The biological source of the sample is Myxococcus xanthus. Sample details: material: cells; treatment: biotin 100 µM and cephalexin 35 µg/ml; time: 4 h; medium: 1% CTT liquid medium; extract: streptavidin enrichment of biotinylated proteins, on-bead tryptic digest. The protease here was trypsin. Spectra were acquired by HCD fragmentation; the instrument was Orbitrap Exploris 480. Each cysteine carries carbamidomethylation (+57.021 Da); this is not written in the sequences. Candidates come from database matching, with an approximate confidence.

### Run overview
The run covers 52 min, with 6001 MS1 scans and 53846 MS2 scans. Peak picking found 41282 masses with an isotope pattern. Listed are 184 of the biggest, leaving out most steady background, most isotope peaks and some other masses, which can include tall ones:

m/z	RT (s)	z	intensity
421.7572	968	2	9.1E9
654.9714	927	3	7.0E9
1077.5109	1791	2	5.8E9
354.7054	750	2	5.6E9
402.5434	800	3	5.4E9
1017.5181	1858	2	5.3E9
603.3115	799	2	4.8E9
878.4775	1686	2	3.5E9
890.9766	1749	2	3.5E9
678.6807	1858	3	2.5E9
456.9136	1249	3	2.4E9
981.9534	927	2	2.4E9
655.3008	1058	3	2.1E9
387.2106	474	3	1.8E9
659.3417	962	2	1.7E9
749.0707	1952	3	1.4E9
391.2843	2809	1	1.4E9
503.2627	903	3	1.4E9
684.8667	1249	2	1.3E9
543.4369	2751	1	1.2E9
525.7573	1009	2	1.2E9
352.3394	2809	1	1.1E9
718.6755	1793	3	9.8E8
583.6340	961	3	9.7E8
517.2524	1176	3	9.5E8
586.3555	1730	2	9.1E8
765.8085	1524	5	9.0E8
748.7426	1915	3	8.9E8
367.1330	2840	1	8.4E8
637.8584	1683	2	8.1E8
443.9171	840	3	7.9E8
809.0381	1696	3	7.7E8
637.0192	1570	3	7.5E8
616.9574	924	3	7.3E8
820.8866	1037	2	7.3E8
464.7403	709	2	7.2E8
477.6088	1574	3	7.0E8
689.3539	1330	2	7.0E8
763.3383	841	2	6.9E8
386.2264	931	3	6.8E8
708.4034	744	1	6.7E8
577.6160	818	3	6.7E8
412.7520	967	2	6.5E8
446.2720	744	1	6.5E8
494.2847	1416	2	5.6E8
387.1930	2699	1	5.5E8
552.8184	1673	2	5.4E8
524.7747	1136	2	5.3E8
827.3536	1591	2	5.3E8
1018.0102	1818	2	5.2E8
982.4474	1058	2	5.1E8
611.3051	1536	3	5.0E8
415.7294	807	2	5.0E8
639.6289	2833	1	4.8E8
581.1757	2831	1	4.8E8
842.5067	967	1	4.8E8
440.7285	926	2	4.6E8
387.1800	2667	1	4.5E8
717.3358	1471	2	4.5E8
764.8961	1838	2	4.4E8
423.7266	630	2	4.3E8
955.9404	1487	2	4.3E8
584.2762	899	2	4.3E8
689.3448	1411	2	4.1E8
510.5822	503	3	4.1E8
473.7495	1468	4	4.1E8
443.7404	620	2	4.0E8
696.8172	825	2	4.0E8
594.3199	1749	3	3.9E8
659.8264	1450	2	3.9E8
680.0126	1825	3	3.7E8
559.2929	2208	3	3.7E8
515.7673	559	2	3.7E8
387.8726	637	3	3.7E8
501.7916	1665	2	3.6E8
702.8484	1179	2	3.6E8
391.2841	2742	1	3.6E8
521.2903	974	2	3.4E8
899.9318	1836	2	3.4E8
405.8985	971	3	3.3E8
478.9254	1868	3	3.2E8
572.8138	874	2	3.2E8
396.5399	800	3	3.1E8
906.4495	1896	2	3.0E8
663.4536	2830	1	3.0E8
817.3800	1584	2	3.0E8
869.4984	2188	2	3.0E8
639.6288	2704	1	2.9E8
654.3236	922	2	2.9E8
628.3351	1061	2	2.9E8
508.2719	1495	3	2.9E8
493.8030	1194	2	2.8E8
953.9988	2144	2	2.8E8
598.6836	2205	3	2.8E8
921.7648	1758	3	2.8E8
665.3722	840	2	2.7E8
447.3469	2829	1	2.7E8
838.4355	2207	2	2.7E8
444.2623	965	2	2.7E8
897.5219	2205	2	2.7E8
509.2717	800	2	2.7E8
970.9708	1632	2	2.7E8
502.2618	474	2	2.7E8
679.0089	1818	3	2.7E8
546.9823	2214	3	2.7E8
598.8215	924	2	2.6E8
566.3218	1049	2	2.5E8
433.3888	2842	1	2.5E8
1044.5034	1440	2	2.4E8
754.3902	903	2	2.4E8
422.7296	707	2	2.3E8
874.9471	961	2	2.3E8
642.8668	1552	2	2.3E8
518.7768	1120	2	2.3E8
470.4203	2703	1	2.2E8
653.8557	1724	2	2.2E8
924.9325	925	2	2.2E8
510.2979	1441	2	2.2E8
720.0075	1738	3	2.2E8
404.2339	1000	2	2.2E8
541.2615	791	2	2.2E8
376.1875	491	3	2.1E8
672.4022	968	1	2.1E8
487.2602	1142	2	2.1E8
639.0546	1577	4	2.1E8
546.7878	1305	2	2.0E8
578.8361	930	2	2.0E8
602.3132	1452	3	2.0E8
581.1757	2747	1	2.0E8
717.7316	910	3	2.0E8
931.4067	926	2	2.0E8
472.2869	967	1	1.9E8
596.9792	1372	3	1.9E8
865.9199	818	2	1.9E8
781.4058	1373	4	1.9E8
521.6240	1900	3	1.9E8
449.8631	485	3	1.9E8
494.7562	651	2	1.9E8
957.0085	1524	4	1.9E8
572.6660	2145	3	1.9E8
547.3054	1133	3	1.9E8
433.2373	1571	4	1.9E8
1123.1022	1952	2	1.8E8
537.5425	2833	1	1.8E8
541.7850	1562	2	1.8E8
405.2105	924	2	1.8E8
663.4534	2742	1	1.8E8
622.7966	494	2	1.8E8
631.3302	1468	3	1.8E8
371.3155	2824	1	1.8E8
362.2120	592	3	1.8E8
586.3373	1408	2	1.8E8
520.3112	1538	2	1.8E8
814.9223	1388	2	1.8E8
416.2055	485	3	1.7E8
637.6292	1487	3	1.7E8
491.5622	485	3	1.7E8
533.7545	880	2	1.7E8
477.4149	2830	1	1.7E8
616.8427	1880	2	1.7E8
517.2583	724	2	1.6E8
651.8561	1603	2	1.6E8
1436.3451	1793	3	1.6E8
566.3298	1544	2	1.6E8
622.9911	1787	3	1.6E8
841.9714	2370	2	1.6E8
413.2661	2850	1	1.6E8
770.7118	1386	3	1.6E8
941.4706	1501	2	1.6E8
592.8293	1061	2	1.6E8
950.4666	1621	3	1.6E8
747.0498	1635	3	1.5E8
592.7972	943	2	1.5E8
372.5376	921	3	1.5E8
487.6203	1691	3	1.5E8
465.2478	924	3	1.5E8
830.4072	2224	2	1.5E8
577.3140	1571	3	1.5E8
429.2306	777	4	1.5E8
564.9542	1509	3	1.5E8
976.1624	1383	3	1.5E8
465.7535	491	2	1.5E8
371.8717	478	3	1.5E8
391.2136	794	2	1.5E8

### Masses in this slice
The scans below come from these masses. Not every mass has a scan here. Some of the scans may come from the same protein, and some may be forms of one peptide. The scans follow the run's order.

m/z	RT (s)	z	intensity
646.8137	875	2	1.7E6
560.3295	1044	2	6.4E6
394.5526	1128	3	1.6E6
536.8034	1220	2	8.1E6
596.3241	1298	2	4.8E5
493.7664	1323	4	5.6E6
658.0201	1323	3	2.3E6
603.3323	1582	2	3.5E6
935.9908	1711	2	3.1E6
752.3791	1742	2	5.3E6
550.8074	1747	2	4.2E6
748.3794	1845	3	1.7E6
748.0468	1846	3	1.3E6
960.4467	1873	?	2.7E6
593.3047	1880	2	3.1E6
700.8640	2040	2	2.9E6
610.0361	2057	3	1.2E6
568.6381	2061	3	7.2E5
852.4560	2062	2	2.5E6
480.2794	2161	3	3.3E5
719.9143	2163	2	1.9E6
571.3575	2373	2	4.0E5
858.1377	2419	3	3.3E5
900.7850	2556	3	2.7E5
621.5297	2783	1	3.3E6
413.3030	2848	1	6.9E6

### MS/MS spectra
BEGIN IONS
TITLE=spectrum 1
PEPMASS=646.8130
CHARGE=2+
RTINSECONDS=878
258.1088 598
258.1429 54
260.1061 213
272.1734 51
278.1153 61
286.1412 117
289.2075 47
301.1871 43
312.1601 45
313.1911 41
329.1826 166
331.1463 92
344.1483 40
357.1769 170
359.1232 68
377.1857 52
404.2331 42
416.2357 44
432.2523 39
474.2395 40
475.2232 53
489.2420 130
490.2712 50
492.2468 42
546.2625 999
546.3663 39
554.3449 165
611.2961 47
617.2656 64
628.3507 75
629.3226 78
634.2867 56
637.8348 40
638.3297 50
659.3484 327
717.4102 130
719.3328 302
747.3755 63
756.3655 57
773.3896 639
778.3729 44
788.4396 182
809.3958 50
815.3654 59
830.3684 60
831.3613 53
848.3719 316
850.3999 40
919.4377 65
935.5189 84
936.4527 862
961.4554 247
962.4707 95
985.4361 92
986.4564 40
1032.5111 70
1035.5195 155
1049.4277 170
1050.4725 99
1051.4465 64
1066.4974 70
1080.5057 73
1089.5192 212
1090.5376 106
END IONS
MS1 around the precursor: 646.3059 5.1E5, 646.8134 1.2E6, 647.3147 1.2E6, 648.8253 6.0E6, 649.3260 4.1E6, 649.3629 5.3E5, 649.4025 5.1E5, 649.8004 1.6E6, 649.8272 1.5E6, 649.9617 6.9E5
Peptide call: AGEVYNIGGGAER
How sure: 0.99
Ions assigned: 546.2625: y6 | 936.4527: y9 | 773.3896: y8 | 258.1088: b3 | 659.3484: y7 | 357.1769: b4 | 329.1826: a4 | 1035.5195: y10 | 489.2420: y5 | 286.1412: internal-GEV | 278.1153: internal-YN | 756.3655: y8-NH3 | 634.2867: b6 | 611.2961: y12++
Apparently also in the isolation window: AMGALEGDDASVR/2 at m/z 646.30, with 260.1061: b3 | 331.1463: b4 | 719.3328: y7 | 848.3719: y8 | 961.4554: y9 | 1089.5192: y11

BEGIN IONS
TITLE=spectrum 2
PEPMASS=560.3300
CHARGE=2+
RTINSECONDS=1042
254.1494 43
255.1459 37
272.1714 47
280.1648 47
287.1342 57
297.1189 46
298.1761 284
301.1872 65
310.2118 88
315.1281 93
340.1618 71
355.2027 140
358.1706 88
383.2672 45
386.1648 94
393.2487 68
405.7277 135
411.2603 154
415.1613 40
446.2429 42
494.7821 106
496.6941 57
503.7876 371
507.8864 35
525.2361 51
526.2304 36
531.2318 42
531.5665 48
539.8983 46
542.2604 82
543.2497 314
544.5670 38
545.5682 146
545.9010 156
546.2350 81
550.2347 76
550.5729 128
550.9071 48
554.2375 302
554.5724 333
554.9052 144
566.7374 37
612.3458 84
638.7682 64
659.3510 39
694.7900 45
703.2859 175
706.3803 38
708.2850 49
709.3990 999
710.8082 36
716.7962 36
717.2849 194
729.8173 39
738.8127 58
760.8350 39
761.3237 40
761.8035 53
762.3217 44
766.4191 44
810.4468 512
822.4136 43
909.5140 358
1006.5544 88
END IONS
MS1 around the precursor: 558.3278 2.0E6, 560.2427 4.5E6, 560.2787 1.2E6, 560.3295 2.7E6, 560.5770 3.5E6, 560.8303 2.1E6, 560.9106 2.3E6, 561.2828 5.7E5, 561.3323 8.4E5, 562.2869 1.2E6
Peptide call: LPVTPSGPVPR
How sure: 0.99
Ions assigned: 709.3990: y7 | 810.4468: y8 | 503.7876: y10++ | 909.5140: y9 | 298.1761: internal-PVT | 411.2603: b4 | 355.2027: y7++ | 405.7277: y8++ | 494.7821: y10-H2O++ | 310.2118: b3 | 612.3458: y6 | 393.2487: b4-H2O | 280.1648: internal-PVT-H2O | 272.1714: y2 | 383.2672: a4 | 254.1494: internal-GPV | 255.1459: y2-NH3

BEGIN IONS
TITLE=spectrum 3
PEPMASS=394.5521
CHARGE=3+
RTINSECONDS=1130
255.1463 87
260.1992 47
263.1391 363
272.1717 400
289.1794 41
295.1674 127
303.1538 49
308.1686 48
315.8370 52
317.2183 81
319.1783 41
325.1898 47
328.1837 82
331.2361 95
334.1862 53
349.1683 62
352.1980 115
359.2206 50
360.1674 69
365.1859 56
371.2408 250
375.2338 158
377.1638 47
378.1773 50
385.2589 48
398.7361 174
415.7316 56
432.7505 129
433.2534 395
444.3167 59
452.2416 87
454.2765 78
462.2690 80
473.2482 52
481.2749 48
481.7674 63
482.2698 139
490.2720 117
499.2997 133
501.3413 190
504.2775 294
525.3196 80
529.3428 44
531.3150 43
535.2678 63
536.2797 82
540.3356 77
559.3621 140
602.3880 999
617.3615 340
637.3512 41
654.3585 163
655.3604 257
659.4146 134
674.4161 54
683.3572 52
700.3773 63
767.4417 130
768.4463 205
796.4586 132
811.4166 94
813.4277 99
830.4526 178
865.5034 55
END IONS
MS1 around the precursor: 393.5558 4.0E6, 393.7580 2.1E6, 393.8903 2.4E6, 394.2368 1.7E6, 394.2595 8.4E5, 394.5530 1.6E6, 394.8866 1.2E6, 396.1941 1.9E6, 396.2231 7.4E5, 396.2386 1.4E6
Peptide call: LTHPSFQVPR
How sure: 0.99
Ions assigned: 272.1717: y2 | 504.2775: b9++ | 655.3604: a6 | 371.2408: y3 | 830.4526: y7 | 482.2698: y4-NH3 | 499.2997: y4 | 352.1980: b3 | 813.4277: y7-NH3 | 811.4166: b7 | 255.1463: y2-NH3 | 536.2797: b5 | 415.7316: y7++ | 334.1862: b3-H2O | 683.3572: b6 | 325.1898: internal-QVP
Apparently also in the isolation window: SLNPLEAHGLK/3 at m/z 393.56, with 260.1992: y2 | 317.2183: y3 | 454.2765: y4 | 654.3585: y6 | 767.4417: y7

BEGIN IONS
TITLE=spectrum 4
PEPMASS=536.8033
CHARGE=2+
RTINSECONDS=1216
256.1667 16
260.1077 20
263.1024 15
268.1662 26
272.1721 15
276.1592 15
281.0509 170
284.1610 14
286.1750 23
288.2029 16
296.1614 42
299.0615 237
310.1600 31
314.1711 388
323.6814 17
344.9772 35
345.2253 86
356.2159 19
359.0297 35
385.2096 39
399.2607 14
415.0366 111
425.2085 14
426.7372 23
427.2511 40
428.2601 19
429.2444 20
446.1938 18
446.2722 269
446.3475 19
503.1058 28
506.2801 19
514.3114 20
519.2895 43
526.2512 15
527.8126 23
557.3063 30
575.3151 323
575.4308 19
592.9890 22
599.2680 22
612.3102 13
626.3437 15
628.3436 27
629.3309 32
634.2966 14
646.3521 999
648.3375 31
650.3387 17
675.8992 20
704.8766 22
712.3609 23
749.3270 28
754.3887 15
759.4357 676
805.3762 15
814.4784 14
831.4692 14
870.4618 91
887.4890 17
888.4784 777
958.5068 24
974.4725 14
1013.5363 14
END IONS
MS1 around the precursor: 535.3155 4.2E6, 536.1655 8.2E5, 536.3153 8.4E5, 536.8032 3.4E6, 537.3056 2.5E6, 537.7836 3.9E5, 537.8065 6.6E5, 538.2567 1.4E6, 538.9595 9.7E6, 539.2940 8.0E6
Peptide call: LAELATEVAR
How sure: 0.40
Competing matches: LEALATEVAR [0.20]; LEALAETVAR [0.15]
The order of two neighbouring residues is in doubt.
Ions assigned under the best match: 646.3521: y6 | 888.4784: y8 | 759.4357: y7 | 314.1711: b3 | 575.3151: y5 | 870.4618: y8-H2O | 345.2253: y3 | 296.1614: b3-H2O | 427.2511: b4 | 385.2096: internal-AELA | 629.3309: y6-NH3 | 557.3063: y5-H2O | 628.3436: y6-H2O | 286.1750: a3 | 323.6814: y6++ | 399.2607: a4

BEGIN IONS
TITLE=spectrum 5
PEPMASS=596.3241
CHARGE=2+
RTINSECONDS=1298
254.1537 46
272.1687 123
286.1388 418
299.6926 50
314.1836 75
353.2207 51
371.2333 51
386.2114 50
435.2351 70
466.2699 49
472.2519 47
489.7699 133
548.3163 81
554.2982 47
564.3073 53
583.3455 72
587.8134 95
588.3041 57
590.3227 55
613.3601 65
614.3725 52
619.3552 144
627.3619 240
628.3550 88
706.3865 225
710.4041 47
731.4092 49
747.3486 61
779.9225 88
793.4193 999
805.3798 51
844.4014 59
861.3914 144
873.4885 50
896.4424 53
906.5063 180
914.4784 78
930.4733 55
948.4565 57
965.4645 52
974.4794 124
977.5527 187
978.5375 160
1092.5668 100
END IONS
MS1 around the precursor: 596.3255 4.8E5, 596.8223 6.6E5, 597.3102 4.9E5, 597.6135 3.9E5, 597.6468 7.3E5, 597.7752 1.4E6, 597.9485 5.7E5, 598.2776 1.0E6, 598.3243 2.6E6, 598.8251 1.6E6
Peptide call: VDALSSALYPR
How sure: 0.50
Competing matches: VDAISSALYPR [0.50]
The I/L forms fit the peaks equally well.
Ions assigned under the best match: 793.4193: y7 | 286.1388: b3 | 706.3865: y6 | 906.5063: y8 | 619.3552: y5 | 272.1687: y2 | 1092.5668: y10 | 587.8134: prec-NH3++ | 548.3163: y4 | 435.2351: y3

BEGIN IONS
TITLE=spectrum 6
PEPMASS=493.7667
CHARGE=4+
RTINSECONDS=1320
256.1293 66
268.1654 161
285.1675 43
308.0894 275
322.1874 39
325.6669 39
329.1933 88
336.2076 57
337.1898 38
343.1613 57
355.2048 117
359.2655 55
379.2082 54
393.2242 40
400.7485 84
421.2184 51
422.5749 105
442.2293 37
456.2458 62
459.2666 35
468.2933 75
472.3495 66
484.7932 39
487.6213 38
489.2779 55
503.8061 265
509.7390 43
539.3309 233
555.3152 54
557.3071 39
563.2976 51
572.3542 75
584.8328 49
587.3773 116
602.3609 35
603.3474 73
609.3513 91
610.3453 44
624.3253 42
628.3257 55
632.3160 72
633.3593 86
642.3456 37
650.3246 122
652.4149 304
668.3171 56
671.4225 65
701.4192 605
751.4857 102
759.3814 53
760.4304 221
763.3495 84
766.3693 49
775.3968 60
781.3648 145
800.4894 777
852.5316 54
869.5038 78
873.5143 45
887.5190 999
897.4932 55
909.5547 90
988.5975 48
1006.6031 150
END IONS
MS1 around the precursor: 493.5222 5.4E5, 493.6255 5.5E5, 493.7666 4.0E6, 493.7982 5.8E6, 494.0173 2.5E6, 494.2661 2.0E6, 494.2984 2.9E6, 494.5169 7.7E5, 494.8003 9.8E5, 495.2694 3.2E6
Peptide call: ANPSHVAASMPGTVIALHAK
How sure: 0.90
Ions assigned: 652.4149: y6 | 503.8061: y10++ | 539.3309: y5 | 1006.6031: y10 | 355.2048: y3 | 751.4857: y7 | 909.5547: y9 | 468.2933: y4 | 256.1293: internal-PGT | 336.2076: y10+++ | 489.2779: y15+++ | 852.5316: y8 | 379.2082: internal-HVAA | 563.2976: internal-PSHVAA | 421.2184: internal-PSHV | 988.5975: y10-H2O | 393.2242: internal-ALHA | 322.1874: internal-ALH
Apparently also in the isolation window: VSVNDLIVK/2 at m/z 493.80, with 359.2655: y3 | 472.3495: y4 | 587.3773: y5 | 701.4192: y6 | 800.4894: y7 | 887.5190: y8

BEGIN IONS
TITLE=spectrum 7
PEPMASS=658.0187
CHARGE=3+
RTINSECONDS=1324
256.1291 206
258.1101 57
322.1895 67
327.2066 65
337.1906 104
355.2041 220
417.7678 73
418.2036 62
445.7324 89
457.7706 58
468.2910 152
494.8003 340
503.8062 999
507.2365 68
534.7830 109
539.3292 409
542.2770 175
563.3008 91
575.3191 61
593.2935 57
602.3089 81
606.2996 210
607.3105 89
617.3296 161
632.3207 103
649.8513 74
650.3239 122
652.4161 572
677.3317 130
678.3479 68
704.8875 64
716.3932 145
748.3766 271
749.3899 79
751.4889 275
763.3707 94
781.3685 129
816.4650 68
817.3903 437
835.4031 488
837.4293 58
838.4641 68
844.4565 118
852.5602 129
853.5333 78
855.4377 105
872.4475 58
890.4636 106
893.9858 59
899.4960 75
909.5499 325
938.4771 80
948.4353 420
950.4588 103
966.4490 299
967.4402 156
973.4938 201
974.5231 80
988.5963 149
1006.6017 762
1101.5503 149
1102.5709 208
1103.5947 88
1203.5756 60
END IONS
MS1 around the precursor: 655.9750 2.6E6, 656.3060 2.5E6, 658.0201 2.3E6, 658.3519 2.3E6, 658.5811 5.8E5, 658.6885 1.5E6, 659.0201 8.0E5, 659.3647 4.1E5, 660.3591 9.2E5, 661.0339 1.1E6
Same neutral mass as scan 6, at another charge and at about the same time. The peaks in common include that scan's y3, y4, y5, y6, y7, y9, y10 and y10++.
Peptide call: ANPSHVAASMPGTVIALHAK
How sure: 0.99
Ions assigned: 503.8062: y10++ | 1006.6017: y10 | 652.4161: y6 | 835.4031: b9 | 817.3903: b9-H2O | 948.4353: b10-H2O | 539.3292: y5 | 494.8003: y10-H2O++ | 909.5499: y9 | 966.4490: b10 | 751.4889: y7 | 748.3766: b8 | 355.2041: y3 | 606.2996: b6 | 256.1291: internal-PGT | 468.2910: y4 | 988.5963: y10-H2O | 677.3317: b7 | 417.7678: y8-H2O++ | 507.2365: b5 | 322.1895: internal-ALH | 418.2036: b9++ | 1203.5756: b13-H2O | 893.9858: y18++

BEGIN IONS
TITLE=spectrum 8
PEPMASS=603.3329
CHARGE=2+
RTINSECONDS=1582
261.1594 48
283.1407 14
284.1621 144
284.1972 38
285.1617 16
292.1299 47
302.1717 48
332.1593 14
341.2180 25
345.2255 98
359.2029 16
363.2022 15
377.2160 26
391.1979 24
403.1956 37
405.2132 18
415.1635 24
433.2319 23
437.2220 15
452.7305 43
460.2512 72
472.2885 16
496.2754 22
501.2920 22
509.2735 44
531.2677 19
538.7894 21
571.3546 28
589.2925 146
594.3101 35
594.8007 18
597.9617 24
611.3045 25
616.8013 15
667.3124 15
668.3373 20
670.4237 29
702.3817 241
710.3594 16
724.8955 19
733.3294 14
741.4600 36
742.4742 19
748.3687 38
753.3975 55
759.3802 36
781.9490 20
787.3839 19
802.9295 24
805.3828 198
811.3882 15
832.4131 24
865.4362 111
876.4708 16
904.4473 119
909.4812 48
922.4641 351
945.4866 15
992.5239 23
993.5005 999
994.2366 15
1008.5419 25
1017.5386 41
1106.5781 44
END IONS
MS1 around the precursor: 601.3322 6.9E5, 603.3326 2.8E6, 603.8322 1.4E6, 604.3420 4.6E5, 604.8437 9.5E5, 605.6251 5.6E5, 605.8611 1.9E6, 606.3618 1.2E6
Peptide call: VIAGYLEDLGR
How sure: 0.90
Ions assigned: 993.5005: y9 | 922.4641: y8 | 702.3817: y6 | 589.2925: y5 | 904.4473: y8-H2O | 865.4362: y7 | 345.2255: y3 | 460.2512: y4 | 292.1299: internal-AGY | 1106.5781: y10 | 452.7305: y8-H2O++ | 284.1972: b3 | 341.2180: b4 | 433.2319: y7++ | 405.2132: internal-IAGY
Apparently also in the isolation window: STLVGHDTFTK/2 at m/z 603.31, with 302.1717: b3 | 496.2754: y4 | 611.3045: y5 | 805.3828: y7 | 1017.5386: y9

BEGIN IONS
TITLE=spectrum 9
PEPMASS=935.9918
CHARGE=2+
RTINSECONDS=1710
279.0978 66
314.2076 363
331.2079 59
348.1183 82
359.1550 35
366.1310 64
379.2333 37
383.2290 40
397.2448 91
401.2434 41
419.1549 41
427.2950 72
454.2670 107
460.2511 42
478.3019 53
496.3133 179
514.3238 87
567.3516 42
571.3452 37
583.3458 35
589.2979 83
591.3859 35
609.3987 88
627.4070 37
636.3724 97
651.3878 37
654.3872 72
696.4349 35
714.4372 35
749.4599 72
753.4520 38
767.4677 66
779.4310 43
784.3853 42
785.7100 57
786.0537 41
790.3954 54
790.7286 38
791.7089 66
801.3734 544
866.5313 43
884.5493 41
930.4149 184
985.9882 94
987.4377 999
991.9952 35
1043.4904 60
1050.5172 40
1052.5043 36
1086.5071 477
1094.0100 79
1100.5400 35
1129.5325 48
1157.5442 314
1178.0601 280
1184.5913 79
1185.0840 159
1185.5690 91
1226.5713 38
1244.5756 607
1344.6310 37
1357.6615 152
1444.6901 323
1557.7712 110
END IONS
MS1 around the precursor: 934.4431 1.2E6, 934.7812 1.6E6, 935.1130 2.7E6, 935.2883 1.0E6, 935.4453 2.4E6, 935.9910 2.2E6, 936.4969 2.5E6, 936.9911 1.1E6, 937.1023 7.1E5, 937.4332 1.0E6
Peptide call: TLVISLSAVGEPDEEGVR
How sure: 0.99
Ions assigned: 987.4377: y9 | 1244.5756: y12 | 801.3734: y7 | 1086.5071: y10 | 314.2076: b3 | 1444.6901: y14 | 1157.5442: y11 | 930.4149: y8 | 496.3133: b5-H2O | 1357.6615: y13 | 1557.7712: y15 | 609.3987: b6-H2O | 514.3238: b5 | 589.2979: y5 | 427.2950: b4 | 767.4677: b8-H2O | 331.2079: y3 | 866.5313: b9-H2O | 460.2511: y4 | 884.5493: b9 | 1226.5713: y12-H2O | 627.4070: b6 | 696.4349: b7-H2O | 714.4372: b7

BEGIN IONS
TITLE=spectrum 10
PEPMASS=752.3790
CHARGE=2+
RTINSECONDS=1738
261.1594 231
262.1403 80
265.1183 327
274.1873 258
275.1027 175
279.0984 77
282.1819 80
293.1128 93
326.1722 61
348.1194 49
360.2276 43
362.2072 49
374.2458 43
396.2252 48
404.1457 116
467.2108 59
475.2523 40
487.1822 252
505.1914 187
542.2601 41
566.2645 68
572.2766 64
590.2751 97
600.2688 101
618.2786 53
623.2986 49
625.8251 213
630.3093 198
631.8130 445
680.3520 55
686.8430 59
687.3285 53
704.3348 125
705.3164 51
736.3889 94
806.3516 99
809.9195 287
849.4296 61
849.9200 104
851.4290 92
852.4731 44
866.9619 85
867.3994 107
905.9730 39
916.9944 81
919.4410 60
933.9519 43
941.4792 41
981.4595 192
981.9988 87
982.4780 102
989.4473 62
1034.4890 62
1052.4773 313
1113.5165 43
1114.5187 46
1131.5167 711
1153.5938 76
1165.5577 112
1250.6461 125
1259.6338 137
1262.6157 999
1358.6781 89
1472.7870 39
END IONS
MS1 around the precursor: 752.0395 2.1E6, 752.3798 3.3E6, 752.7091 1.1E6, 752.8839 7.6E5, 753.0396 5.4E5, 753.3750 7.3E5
Peptide call: LQPLANYWEDVR
How sure: 0.90
Ions assigned: 1262.6157: y10 | 631.8130: y10++ | 1052.4773: y8 | 274.1873: y2 | 704.3348: y5 | 1165.5577: y9 | 867.3994: y6 | 282.1819: internal-PLA | 686.8430: y11-H2O++ | 687.3285: y11-NH3++ | 623.2986: y10-NH3++ | 396.2252: internal-PLAN

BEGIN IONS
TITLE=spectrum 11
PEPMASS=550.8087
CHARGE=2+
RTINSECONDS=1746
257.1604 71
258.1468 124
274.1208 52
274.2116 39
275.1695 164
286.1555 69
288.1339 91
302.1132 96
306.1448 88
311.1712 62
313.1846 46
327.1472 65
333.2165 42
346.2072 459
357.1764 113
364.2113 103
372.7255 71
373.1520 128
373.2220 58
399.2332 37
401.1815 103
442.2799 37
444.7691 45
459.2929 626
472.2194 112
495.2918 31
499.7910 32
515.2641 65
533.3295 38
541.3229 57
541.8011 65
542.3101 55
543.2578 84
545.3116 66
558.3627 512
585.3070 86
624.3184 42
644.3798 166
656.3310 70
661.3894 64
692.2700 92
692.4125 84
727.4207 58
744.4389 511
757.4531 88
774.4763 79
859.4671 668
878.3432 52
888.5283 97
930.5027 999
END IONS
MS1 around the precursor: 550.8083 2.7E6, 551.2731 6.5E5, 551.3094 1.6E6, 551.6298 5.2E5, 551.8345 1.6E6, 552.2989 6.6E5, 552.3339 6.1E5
Peptide call: GLADWVLAQK
How sure: 0.99
Ions assigned: 930.5027: y8 | 859.4671: y7 | 459.2929: y4 | 558.3627: y5 | 744.4389: y6 | 346.2072: y3 | 275.1695: y2 | 373.1520: internal-ADW | 258.1468: y2-NH3 | 357.1764: b4 | 472.2194: internal-ADWV | 401.1815: internal-DWV | 364.2113: y6-NH3++ | 302.1132: internal-DW | 543.2578: b5 | 257.1604: y2-H2O | 372.7255: y6++ | 286.1555: internal-WV | 541.8011: prec-H2O++ | 515.2641: a5 | 727.4207: y6-NH3 | 274.1208: internal-DW-CO | 313.1846: internal-LAQ | 624.3184: b6-H2O

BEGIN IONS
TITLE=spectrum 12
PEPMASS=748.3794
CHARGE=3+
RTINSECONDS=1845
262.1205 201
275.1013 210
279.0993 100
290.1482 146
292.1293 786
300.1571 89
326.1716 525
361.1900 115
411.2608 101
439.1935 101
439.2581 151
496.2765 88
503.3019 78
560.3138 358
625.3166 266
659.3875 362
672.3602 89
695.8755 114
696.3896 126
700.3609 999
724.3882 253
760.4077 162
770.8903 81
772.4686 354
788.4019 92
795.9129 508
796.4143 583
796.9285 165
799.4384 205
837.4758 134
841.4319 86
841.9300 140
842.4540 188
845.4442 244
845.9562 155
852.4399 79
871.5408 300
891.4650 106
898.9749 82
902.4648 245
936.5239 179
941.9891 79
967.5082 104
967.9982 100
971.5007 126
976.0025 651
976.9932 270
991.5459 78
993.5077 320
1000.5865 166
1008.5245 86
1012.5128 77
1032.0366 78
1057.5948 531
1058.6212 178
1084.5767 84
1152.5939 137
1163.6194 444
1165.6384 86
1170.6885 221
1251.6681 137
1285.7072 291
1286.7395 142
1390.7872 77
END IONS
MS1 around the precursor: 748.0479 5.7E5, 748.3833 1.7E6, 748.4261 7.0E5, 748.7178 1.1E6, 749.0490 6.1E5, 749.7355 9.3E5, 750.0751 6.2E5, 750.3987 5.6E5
Peptide call: YQFNVAENIGLGHVPALEDR as its M+1 isotope
How sure: 0.99
Ions assigned: 700.3609: y6 | 292.1293: b2 | 976.0025: y18++ | 796.4143: y15++ iso1 | 795.9129: y15++ | 1163.6194: y11 | 993.5077: y9 | 976.9932: b18++ | 902.4648: y17++ | 845.4442: y16++ | 275.1013: b2-NH3 | 799.4384: y7 | 262.1205: internal-FN | 760.4077: y14++ | 290.1482: y2 | 695.8755: y13++ | 967.5082: y18-NH3++ | 439.1935: b3 | 967.9982: b18-H2O++ | 300.1571: internal-VAE

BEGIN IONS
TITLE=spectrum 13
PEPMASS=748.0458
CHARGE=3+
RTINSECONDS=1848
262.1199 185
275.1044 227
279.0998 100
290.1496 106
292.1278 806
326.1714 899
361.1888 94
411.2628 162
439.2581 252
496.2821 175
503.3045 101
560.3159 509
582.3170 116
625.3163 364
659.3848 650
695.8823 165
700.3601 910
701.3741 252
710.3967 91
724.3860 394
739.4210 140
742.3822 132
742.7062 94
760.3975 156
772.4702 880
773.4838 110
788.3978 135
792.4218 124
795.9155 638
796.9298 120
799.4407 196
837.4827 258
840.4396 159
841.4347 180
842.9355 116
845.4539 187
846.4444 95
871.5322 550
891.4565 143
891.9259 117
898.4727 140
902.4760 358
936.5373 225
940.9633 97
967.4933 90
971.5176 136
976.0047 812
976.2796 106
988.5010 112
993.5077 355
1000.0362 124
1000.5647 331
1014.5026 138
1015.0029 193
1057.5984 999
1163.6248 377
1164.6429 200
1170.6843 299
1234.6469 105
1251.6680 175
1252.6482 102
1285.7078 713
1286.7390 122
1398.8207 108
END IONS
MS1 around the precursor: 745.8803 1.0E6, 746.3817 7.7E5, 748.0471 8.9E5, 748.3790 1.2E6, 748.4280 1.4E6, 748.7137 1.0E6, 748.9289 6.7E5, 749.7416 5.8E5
Peptide call: YQFNVAENIGLGHVPALEDR
How sure: 0.99
Ions assigned: 700.3601: y6 | 976.0047: y18++ | 292.1278: b2 | 795.9155: y15++ | 1163.6248: y11 | 902.4760: y17++ | 993.5077: y9 | 275.1044: b2-NH3 | 799.4407: y7 | 845.4539: y16++ | 695.8823: y13++ | 760.3975: y14++ | 742.3822: prec-NH3+++ | 582.3170: y11++ | 290.1496: y2 | 361.1888: internal-FNV | 967.4933: y18-NH3++

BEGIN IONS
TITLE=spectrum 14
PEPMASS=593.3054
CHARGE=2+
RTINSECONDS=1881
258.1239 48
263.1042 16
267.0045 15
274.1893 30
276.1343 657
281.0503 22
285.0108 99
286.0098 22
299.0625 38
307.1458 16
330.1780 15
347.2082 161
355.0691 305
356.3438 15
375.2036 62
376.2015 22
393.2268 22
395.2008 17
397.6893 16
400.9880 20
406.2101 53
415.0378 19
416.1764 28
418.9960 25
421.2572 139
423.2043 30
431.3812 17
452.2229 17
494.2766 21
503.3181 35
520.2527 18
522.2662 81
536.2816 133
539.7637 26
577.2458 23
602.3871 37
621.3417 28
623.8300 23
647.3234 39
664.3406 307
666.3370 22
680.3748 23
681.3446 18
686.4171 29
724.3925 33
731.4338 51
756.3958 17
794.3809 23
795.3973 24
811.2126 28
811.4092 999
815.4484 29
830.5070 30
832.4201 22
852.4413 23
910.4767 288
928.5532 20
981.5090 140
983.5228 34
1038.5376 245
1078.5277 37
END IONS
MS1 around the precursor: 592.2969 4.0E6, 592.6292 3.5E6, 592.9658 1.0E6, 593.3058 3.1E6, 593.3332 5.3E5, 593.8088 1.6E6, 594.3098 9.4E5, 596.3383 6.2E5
Peptide call: FGAVFQDFVR
How sure: 0.99
Ions assigned: 811.4092: y6 | 276.1343: b3 | 664.3406: y5 | 910.4767: y7 | 1038.5376: y9 | 347.2082: a4 | 981.5090: y8 | 421.2572: y3 | 536.2816: y4 | 522.2662: b5 | 375.2036: b4 | 406.2101: y6++ | 258.1239: b3-H2O | 647.3234: y5-NH3 | 274.1893: y2 | 794.3809: y6-NH3 | 494.2766: a5 | 397.6893: y6-NH3++ | 263.1042: internal-DF

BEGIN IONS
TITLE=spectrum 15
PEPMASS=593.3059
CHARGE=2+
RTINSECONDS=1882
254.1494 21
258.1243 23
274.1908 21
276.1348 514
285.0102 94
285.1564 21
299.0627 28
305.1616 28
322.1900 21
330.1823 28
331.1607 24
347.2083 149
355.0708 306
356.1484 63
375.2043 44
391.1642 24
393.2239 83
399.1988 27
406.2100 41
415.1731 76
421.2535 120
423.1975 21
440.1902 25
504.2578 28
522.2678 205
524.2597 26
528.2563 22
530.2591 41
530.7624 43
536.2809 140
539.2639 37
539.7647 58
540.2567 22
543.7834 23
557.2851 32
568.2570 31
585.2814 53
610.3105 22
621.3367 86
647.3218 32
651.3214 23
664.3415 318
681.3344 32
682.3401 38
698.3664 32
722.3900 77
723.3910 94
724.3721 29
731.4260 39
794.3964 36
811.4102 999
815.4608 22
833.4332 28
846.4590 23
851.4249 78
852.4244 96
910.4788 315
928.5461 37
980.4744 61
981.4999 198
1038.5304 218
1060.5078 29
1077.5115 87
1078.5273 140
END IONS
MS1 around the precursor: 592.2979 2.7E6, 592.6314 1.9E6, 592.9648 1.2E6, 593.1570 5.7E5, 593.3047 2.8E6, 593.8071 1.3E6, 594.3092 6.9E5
Same precursor as scan 14 and at about the same time. The peaks in common include scan 14's y3, y4, y5, y6, y6++, y7, y8 and y9.
Peptide call: FGAVFQDFVR
How sure: 0.99
Ions assigned: 811.4102: y6 | 276.1348: b3 | 664.3415: y5 | 910.4788: y7 | 1038.5304: y9 | 522.2678: b5 | 981.4999: y8 | 347.2083: a4 | 536.2809: y4 | 421.2535: y3 | 375.2043: b4 | 406.2100: y6++ | 794.3964: y6-NH3 | 647.3218: y5-NH3 | 504.2578: b5-H2O | 391.1642: internal-FQD | 258.1243: b3-H2O | 274.1908: y2
Apparently also in the isolation window: AVNNWLPEETVEAFR/3 at m/z 592.30, with 285.1564: b3 | 322.1900: y2 | 393.2239: y3 | 399.1988: b4 | 585.2814: b5 | 621.3367: y5 | 698.3664: b6 | 851.4249: y7 | 980.4744: y8

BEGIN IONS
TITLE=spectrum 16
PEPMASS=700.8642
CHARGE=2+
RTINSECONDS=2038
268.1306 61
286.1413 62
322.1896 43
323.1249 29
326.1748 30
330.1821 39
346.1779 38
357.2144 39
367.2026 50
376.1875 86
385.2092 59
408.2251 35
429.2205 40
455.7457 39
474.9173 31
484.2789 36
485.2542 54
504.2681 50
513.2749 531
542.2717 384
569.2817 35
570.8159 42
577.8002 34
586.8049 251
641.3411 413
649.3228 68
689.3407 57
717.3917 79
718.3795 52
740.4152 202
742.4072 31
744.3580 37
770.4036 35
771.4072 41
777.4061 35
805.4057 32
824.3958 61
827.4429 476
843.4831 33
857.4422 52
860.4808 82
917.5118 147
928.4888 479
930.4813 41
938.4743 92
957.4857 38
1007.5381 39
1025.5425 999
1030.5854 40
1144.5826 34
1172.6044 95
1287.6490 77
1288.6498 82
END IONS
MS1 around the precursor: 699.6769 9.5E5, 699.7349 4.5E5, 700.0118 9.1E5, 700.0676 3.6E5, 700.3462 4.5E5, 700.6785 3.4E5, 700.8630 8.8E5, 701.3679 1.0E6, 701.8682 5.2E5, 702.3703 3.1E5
Peptide call: LDFPTSVVGYFR
How sure: 0.99
Ions assigned: 1025.5425: y9 | 513.2749: y9++ | 928.4888: y8 | 827.4429: y7 | 641.3411: y5 | 542.2717: y4 | 586.8049: y10++ | 740.4152: y6 | 1172.6044: y10 | 376.1875: b3 | 1288.6498: y11 iso1 | 1287.6490: y11 | 286.1413: internal-PTS | 268.1306: internal-PTS-H2O | 385.2092: internal-PTSV | 485.2542: y3 | 504.2681: y9-H2O++ | 322.1896: y2 | 1007.5381: y9-H2O | 455.7457: y8-H2O++ | 346.1779: internal-FPT | 484.2789: internal-PTSVV | 577.8002: y10-H2O++

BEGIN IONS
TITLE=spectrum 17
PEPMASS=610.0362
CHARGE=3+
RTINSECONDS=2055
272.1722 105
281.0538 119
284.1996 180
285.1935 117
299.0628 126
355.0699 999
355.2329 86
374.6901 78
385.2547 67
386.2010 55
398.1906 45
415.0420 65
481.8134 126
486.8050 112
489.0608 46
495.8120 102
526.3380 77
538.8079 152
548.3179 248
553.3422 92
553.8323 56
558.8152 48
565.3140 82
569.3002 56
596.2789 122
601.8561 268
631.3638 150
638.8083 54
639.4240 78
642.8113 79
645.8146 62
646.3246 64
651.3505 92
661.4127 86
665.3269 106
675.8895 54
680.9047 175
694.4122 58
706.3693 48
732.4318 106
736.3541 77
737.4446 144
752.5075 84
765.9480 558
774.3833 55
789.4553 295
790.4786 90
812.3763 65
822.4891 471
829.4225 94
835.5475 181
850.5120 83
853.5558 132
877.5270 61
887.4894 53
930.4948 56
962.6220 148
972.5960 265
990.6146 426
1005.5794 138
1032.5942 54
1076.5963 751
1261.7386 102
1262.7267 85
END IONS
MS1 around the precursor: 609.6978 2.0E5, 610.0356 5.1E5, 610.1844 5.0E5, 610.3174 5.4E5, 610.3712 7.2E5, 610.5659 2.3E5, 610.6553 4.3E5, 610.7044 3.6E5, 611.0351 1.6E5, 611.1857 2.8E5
Peptide call: AILGLVGKPESLIQYVK
How sure: 0.90
Ions assigned: 1076.5963: y9 | 765.9480: y14++ | 822.4891: y15++ | 284.1996: internal-ILG | 680.9047: y12++ | 538.8079: y9++ | 631.3638: y11++ | 737.4446: y13++ | 285.1935: internal-VGK | 1261.7386: y11 | 355.2329: b4 | 752.5075: b8 | 850.5120: y7

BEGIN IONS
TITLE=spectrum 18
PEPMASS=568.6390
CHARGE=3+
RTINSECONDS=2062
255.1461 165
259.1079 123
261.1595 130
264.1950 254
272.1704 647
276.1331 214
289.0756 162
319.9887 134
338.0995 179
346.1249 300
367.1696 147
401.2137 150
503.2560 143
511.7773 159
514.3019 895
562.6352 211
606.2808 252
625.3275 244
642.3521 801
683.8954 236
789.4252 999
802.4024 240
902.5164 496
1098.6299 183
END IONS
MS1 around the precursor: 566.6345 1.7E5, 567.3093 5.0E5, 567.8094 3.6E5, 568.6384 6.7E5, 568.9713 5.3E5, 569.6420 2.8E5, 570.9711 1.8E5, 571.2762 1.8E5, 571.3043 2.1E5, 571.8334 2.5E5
Peptide call: FIDETPVLFQLEPR
How sure: 0.99
Ions assigned: 789.4252: y6 | 514.3019: y4 | 642.3521: y5 | 272.1704: y2 | 902.5164: y7 | 346.1249: internal-DET | 606.2808: b5 | 625.3275: y5-NH3 | 802.4024: b7 | 276.1331: internal-FQ | 562.6352: prec-H2O+++ | 1098.6299: y9 | 255.1461: y2-NH3 | 401.2137: y3 | 261.1595: b2

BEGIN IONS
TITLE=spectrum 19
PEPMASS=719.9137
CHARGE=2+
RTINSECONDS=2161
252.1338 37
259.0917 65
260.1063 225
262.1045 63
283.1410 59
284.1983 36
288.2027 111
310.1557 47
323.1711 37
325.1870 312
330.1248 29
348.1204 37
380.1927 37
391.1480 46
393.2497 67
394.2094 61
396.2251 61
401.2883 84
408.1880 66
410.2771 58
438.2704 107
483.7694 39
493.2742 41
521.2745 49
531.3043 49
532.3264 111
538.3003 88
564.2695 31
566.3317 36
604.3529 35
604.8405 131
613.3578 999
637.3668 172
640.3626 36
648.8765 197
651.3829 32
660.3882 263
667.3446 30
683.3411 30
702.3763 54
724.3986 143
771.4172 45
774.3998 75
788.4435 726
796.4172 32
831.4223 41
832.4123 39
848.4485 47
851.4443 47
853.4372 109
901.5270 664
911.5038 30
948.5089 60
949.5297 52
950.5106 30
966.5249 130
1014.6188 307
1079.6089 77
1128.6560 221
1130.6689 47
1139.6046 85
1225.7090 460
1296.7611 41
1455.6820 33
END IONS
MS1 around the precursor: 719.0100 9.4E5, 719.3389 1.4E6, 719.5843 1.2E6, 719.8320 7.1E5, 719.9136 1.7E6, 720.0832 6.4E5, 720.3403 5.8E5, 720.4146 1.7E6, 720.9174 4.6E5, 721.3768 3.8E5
Peptide call: AAAPNLLQQMLLR
How sure: 0.99
Ions assigned: 613.3578: y10++ | 788.4435: y6 | 901.5270: y7 | 1225.7090: y10 | 325.1870: internal-PNL | 1014.6188: y8 | 660.3882: y5 | 260.1063: internal-QM | 1128.6560: y9 | 648.8765: y11++ | 604.8405: y10-NH3++ | 288.2027: y2 | 532.3264: y4 | 438.2704: internal-PNLL | 538.3003: b6 | 401.2883: y3 | 408.1880: b5-NH3 | 396.2251: internal-APNL | 283.1410: internal-APN | 521.2745: b6-NH3 | 771.4172: y6-NH3 | 1296.7611: y11 | 566.3317: internal-PNLLQ | 640.3626: y11-NH3++ | 651.3829: b7

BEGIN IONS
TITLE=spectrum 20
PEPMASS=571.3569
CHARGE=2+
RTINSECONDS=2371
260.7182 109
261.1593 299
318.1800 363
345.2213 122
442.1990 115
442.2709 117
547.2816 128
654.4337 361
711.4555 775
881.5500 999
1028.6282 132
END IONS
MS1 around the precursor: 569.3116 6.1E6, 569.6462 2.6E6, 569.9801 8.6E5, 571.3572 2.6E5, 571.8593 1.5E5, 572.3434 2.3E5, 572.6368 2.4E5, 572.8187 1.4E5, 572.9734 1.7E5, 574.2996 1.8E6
Peptide call: LFGLGPLVLGR
How sure: 0.99
Ions assigned: 881.5500: y9 | 711.4555: y7 | 318.1800: b3 | 654.4337: y6 | 261.1593: b2 | 1028.6282: y10 | 345.2213: y3

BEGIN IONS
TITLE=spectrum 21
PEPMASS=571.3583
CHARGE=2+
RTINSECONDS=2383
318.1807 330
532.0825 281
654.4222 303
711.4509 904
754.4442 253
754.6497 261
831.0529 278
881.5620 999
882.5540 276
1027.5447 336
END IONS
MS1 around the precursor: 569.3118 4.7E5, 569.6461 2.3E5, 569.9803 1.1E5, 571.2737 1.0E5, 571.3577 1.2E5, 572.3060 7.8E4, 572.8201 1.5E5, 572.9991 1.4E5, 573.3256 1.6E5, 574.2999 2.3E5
Same precursor as scan 20 and at about the same time. The peaks in common include scan 20's b3, y6, y7 and y9.
Peptide call: LFGLGPLVLGR
How sure: 0.90
Ions assigned: 881.5620: y9 | 711.4509: y7 | 318.1807: b3 | 654.4222: y6

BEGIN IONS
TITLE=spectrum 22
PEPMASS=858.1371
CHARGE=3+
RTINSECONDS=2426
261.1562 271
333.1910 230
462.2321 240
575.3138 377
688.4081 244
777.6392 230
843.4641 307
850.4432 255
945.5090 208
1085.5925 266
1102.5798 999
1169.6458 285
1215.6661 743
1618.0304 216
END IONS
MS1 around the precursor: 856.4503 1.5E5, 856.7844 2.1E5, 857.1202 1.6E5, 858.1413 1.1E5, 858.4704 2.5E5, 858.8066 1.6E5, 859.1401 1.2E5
Peptide call: SILGPEVFVTTNVLGTQQLLEASR
How sure: 0.90
Ions assigned: 1102.5798: y10 | 1215.6661: y11 | 575.3138: y5 | 843.4641: b8 | 688.4081: y6 | 462.2321: y4 | 333.1910: y3

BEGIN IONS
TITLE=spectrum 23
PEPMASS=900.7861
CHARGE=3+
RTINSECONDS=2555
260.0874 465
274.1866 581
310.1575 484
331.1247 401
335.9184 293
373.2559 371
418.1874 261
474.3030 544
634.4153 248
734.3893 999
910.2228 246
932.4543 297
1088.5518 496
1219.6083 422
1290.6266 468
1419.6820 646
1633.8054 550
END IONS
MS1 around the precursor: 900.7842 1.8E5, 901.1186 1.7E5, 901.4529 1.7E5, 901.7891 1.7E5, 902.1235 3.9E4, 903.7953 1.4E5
Peptide call: SGDAVEAGAPLVTLEAMK[+226.0776]METVVR
How sure: 0.40
Ions assigned: 734.3893: y6 | 1419.6820: y10 | 274.1866: y2 | 1633.8054: y12 | 474.3030: y4 | 1088.5518: y7 | 1290.6266: y9 | 260.0874: b3 | 1219.6083: y8 | 331.1247: b4 | 373.2559: y3

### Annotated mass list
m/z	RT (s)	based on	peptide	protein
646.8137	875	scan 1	AGEVYNIGGGAER	rfbB
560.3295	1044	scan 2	LPVTPSGPVPR	pyc
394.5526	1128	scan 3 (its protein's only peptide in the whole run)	LTHPSFQVPR	Pseudouridine synthase (A0A7Y4ID66) (rests on one peptide)
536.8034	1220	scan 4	LAELATEVAR (only a guess)	-
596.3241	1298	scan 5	VDALSSALYPR (I or L uncertain)	pyc
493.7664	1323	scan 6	ANPSHVAASMPGTVIALHAK	pyc
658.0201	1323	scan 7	ANPSHVAASMPGTVIALHAK	pyc
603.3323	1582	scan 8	VIAGYLEDLGR	pyc
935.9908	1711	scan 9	TLVISLSAVGEPDEEGVR	pyc
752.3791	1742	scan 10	LQPLANYWEDVR	pyc
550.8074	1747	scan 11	GLADWVLAQK	pyc
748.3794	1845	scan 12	YQFNVAENIGLGHVPALEDR as its M+1 isotope	ABC transporter ATP-binding protein (A0A7Y4MPU1)
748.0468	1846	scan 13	YQFNVAENIGLGHVPALEDR	ABC transporter ATP-binding protein (A0A7Y4MPU1)
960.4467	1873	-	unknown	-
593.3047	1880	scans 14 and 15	FGAVFQDFVR	ABC transporter ATP-binding protein (A0A7Y4MPU1)
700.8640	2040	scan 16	LDFPTSVVGYFR	pyc
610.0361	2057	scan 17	AILGLVGKPESLIQYVK	rfbB
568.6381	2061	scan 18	FIDETPVLFQLEPR	pyc
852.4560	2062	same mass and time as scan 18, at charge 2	FIDETPVLFQLEPR	pyc
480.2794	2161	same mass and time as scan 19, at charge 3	AAAPNLLQQMLLR	pyc
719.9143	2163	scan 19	AAAPNLLQQMLLR	pyc
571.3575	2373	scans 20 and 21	LFGLGPLVLGR	ABC transporter ATP-binding protein (A0A7Y4MPU1)
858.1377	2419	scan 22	SILGPEVFVTTNVLGTQQLLEASR	rfbB
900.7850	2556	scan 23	SGDAVEAGAPLVTLEAMK[+226.0776]METVVR (only a guess)	pyc, if the peptide is right
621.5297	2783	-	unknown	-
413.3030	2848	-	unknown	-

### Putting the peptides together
- Scans 1, 17 and 22: 3 peptides of dTDP-glucose 4,6-dehydratase (rfbB, A0A7Y4ID12). These scans cover residues 90-113, 235-247 and 255-271 of its 341 residues.
- Scans 2, 5, 6, 7, 8, 9, 10, 11, 16, 18 and 19: 10 peptides of Pyruvate carboxylase (pyc, Q1D5L2). These scans cover residues 454-467, 505-515, 528-537, 608-620, 806-817, 924-935, 991-1012, 1043-1060 and 1093-1112 of its 1164 residues. Scan 23 may belong here too.
- Scans 12, 13, 14, 15, 20 and 21: 3 peptides of ABC transporter ATP-binding protein (HNV28_05520, A0A7Y4MPU1). These scans cover residues 231-241 and 436-465 of its 607 residues.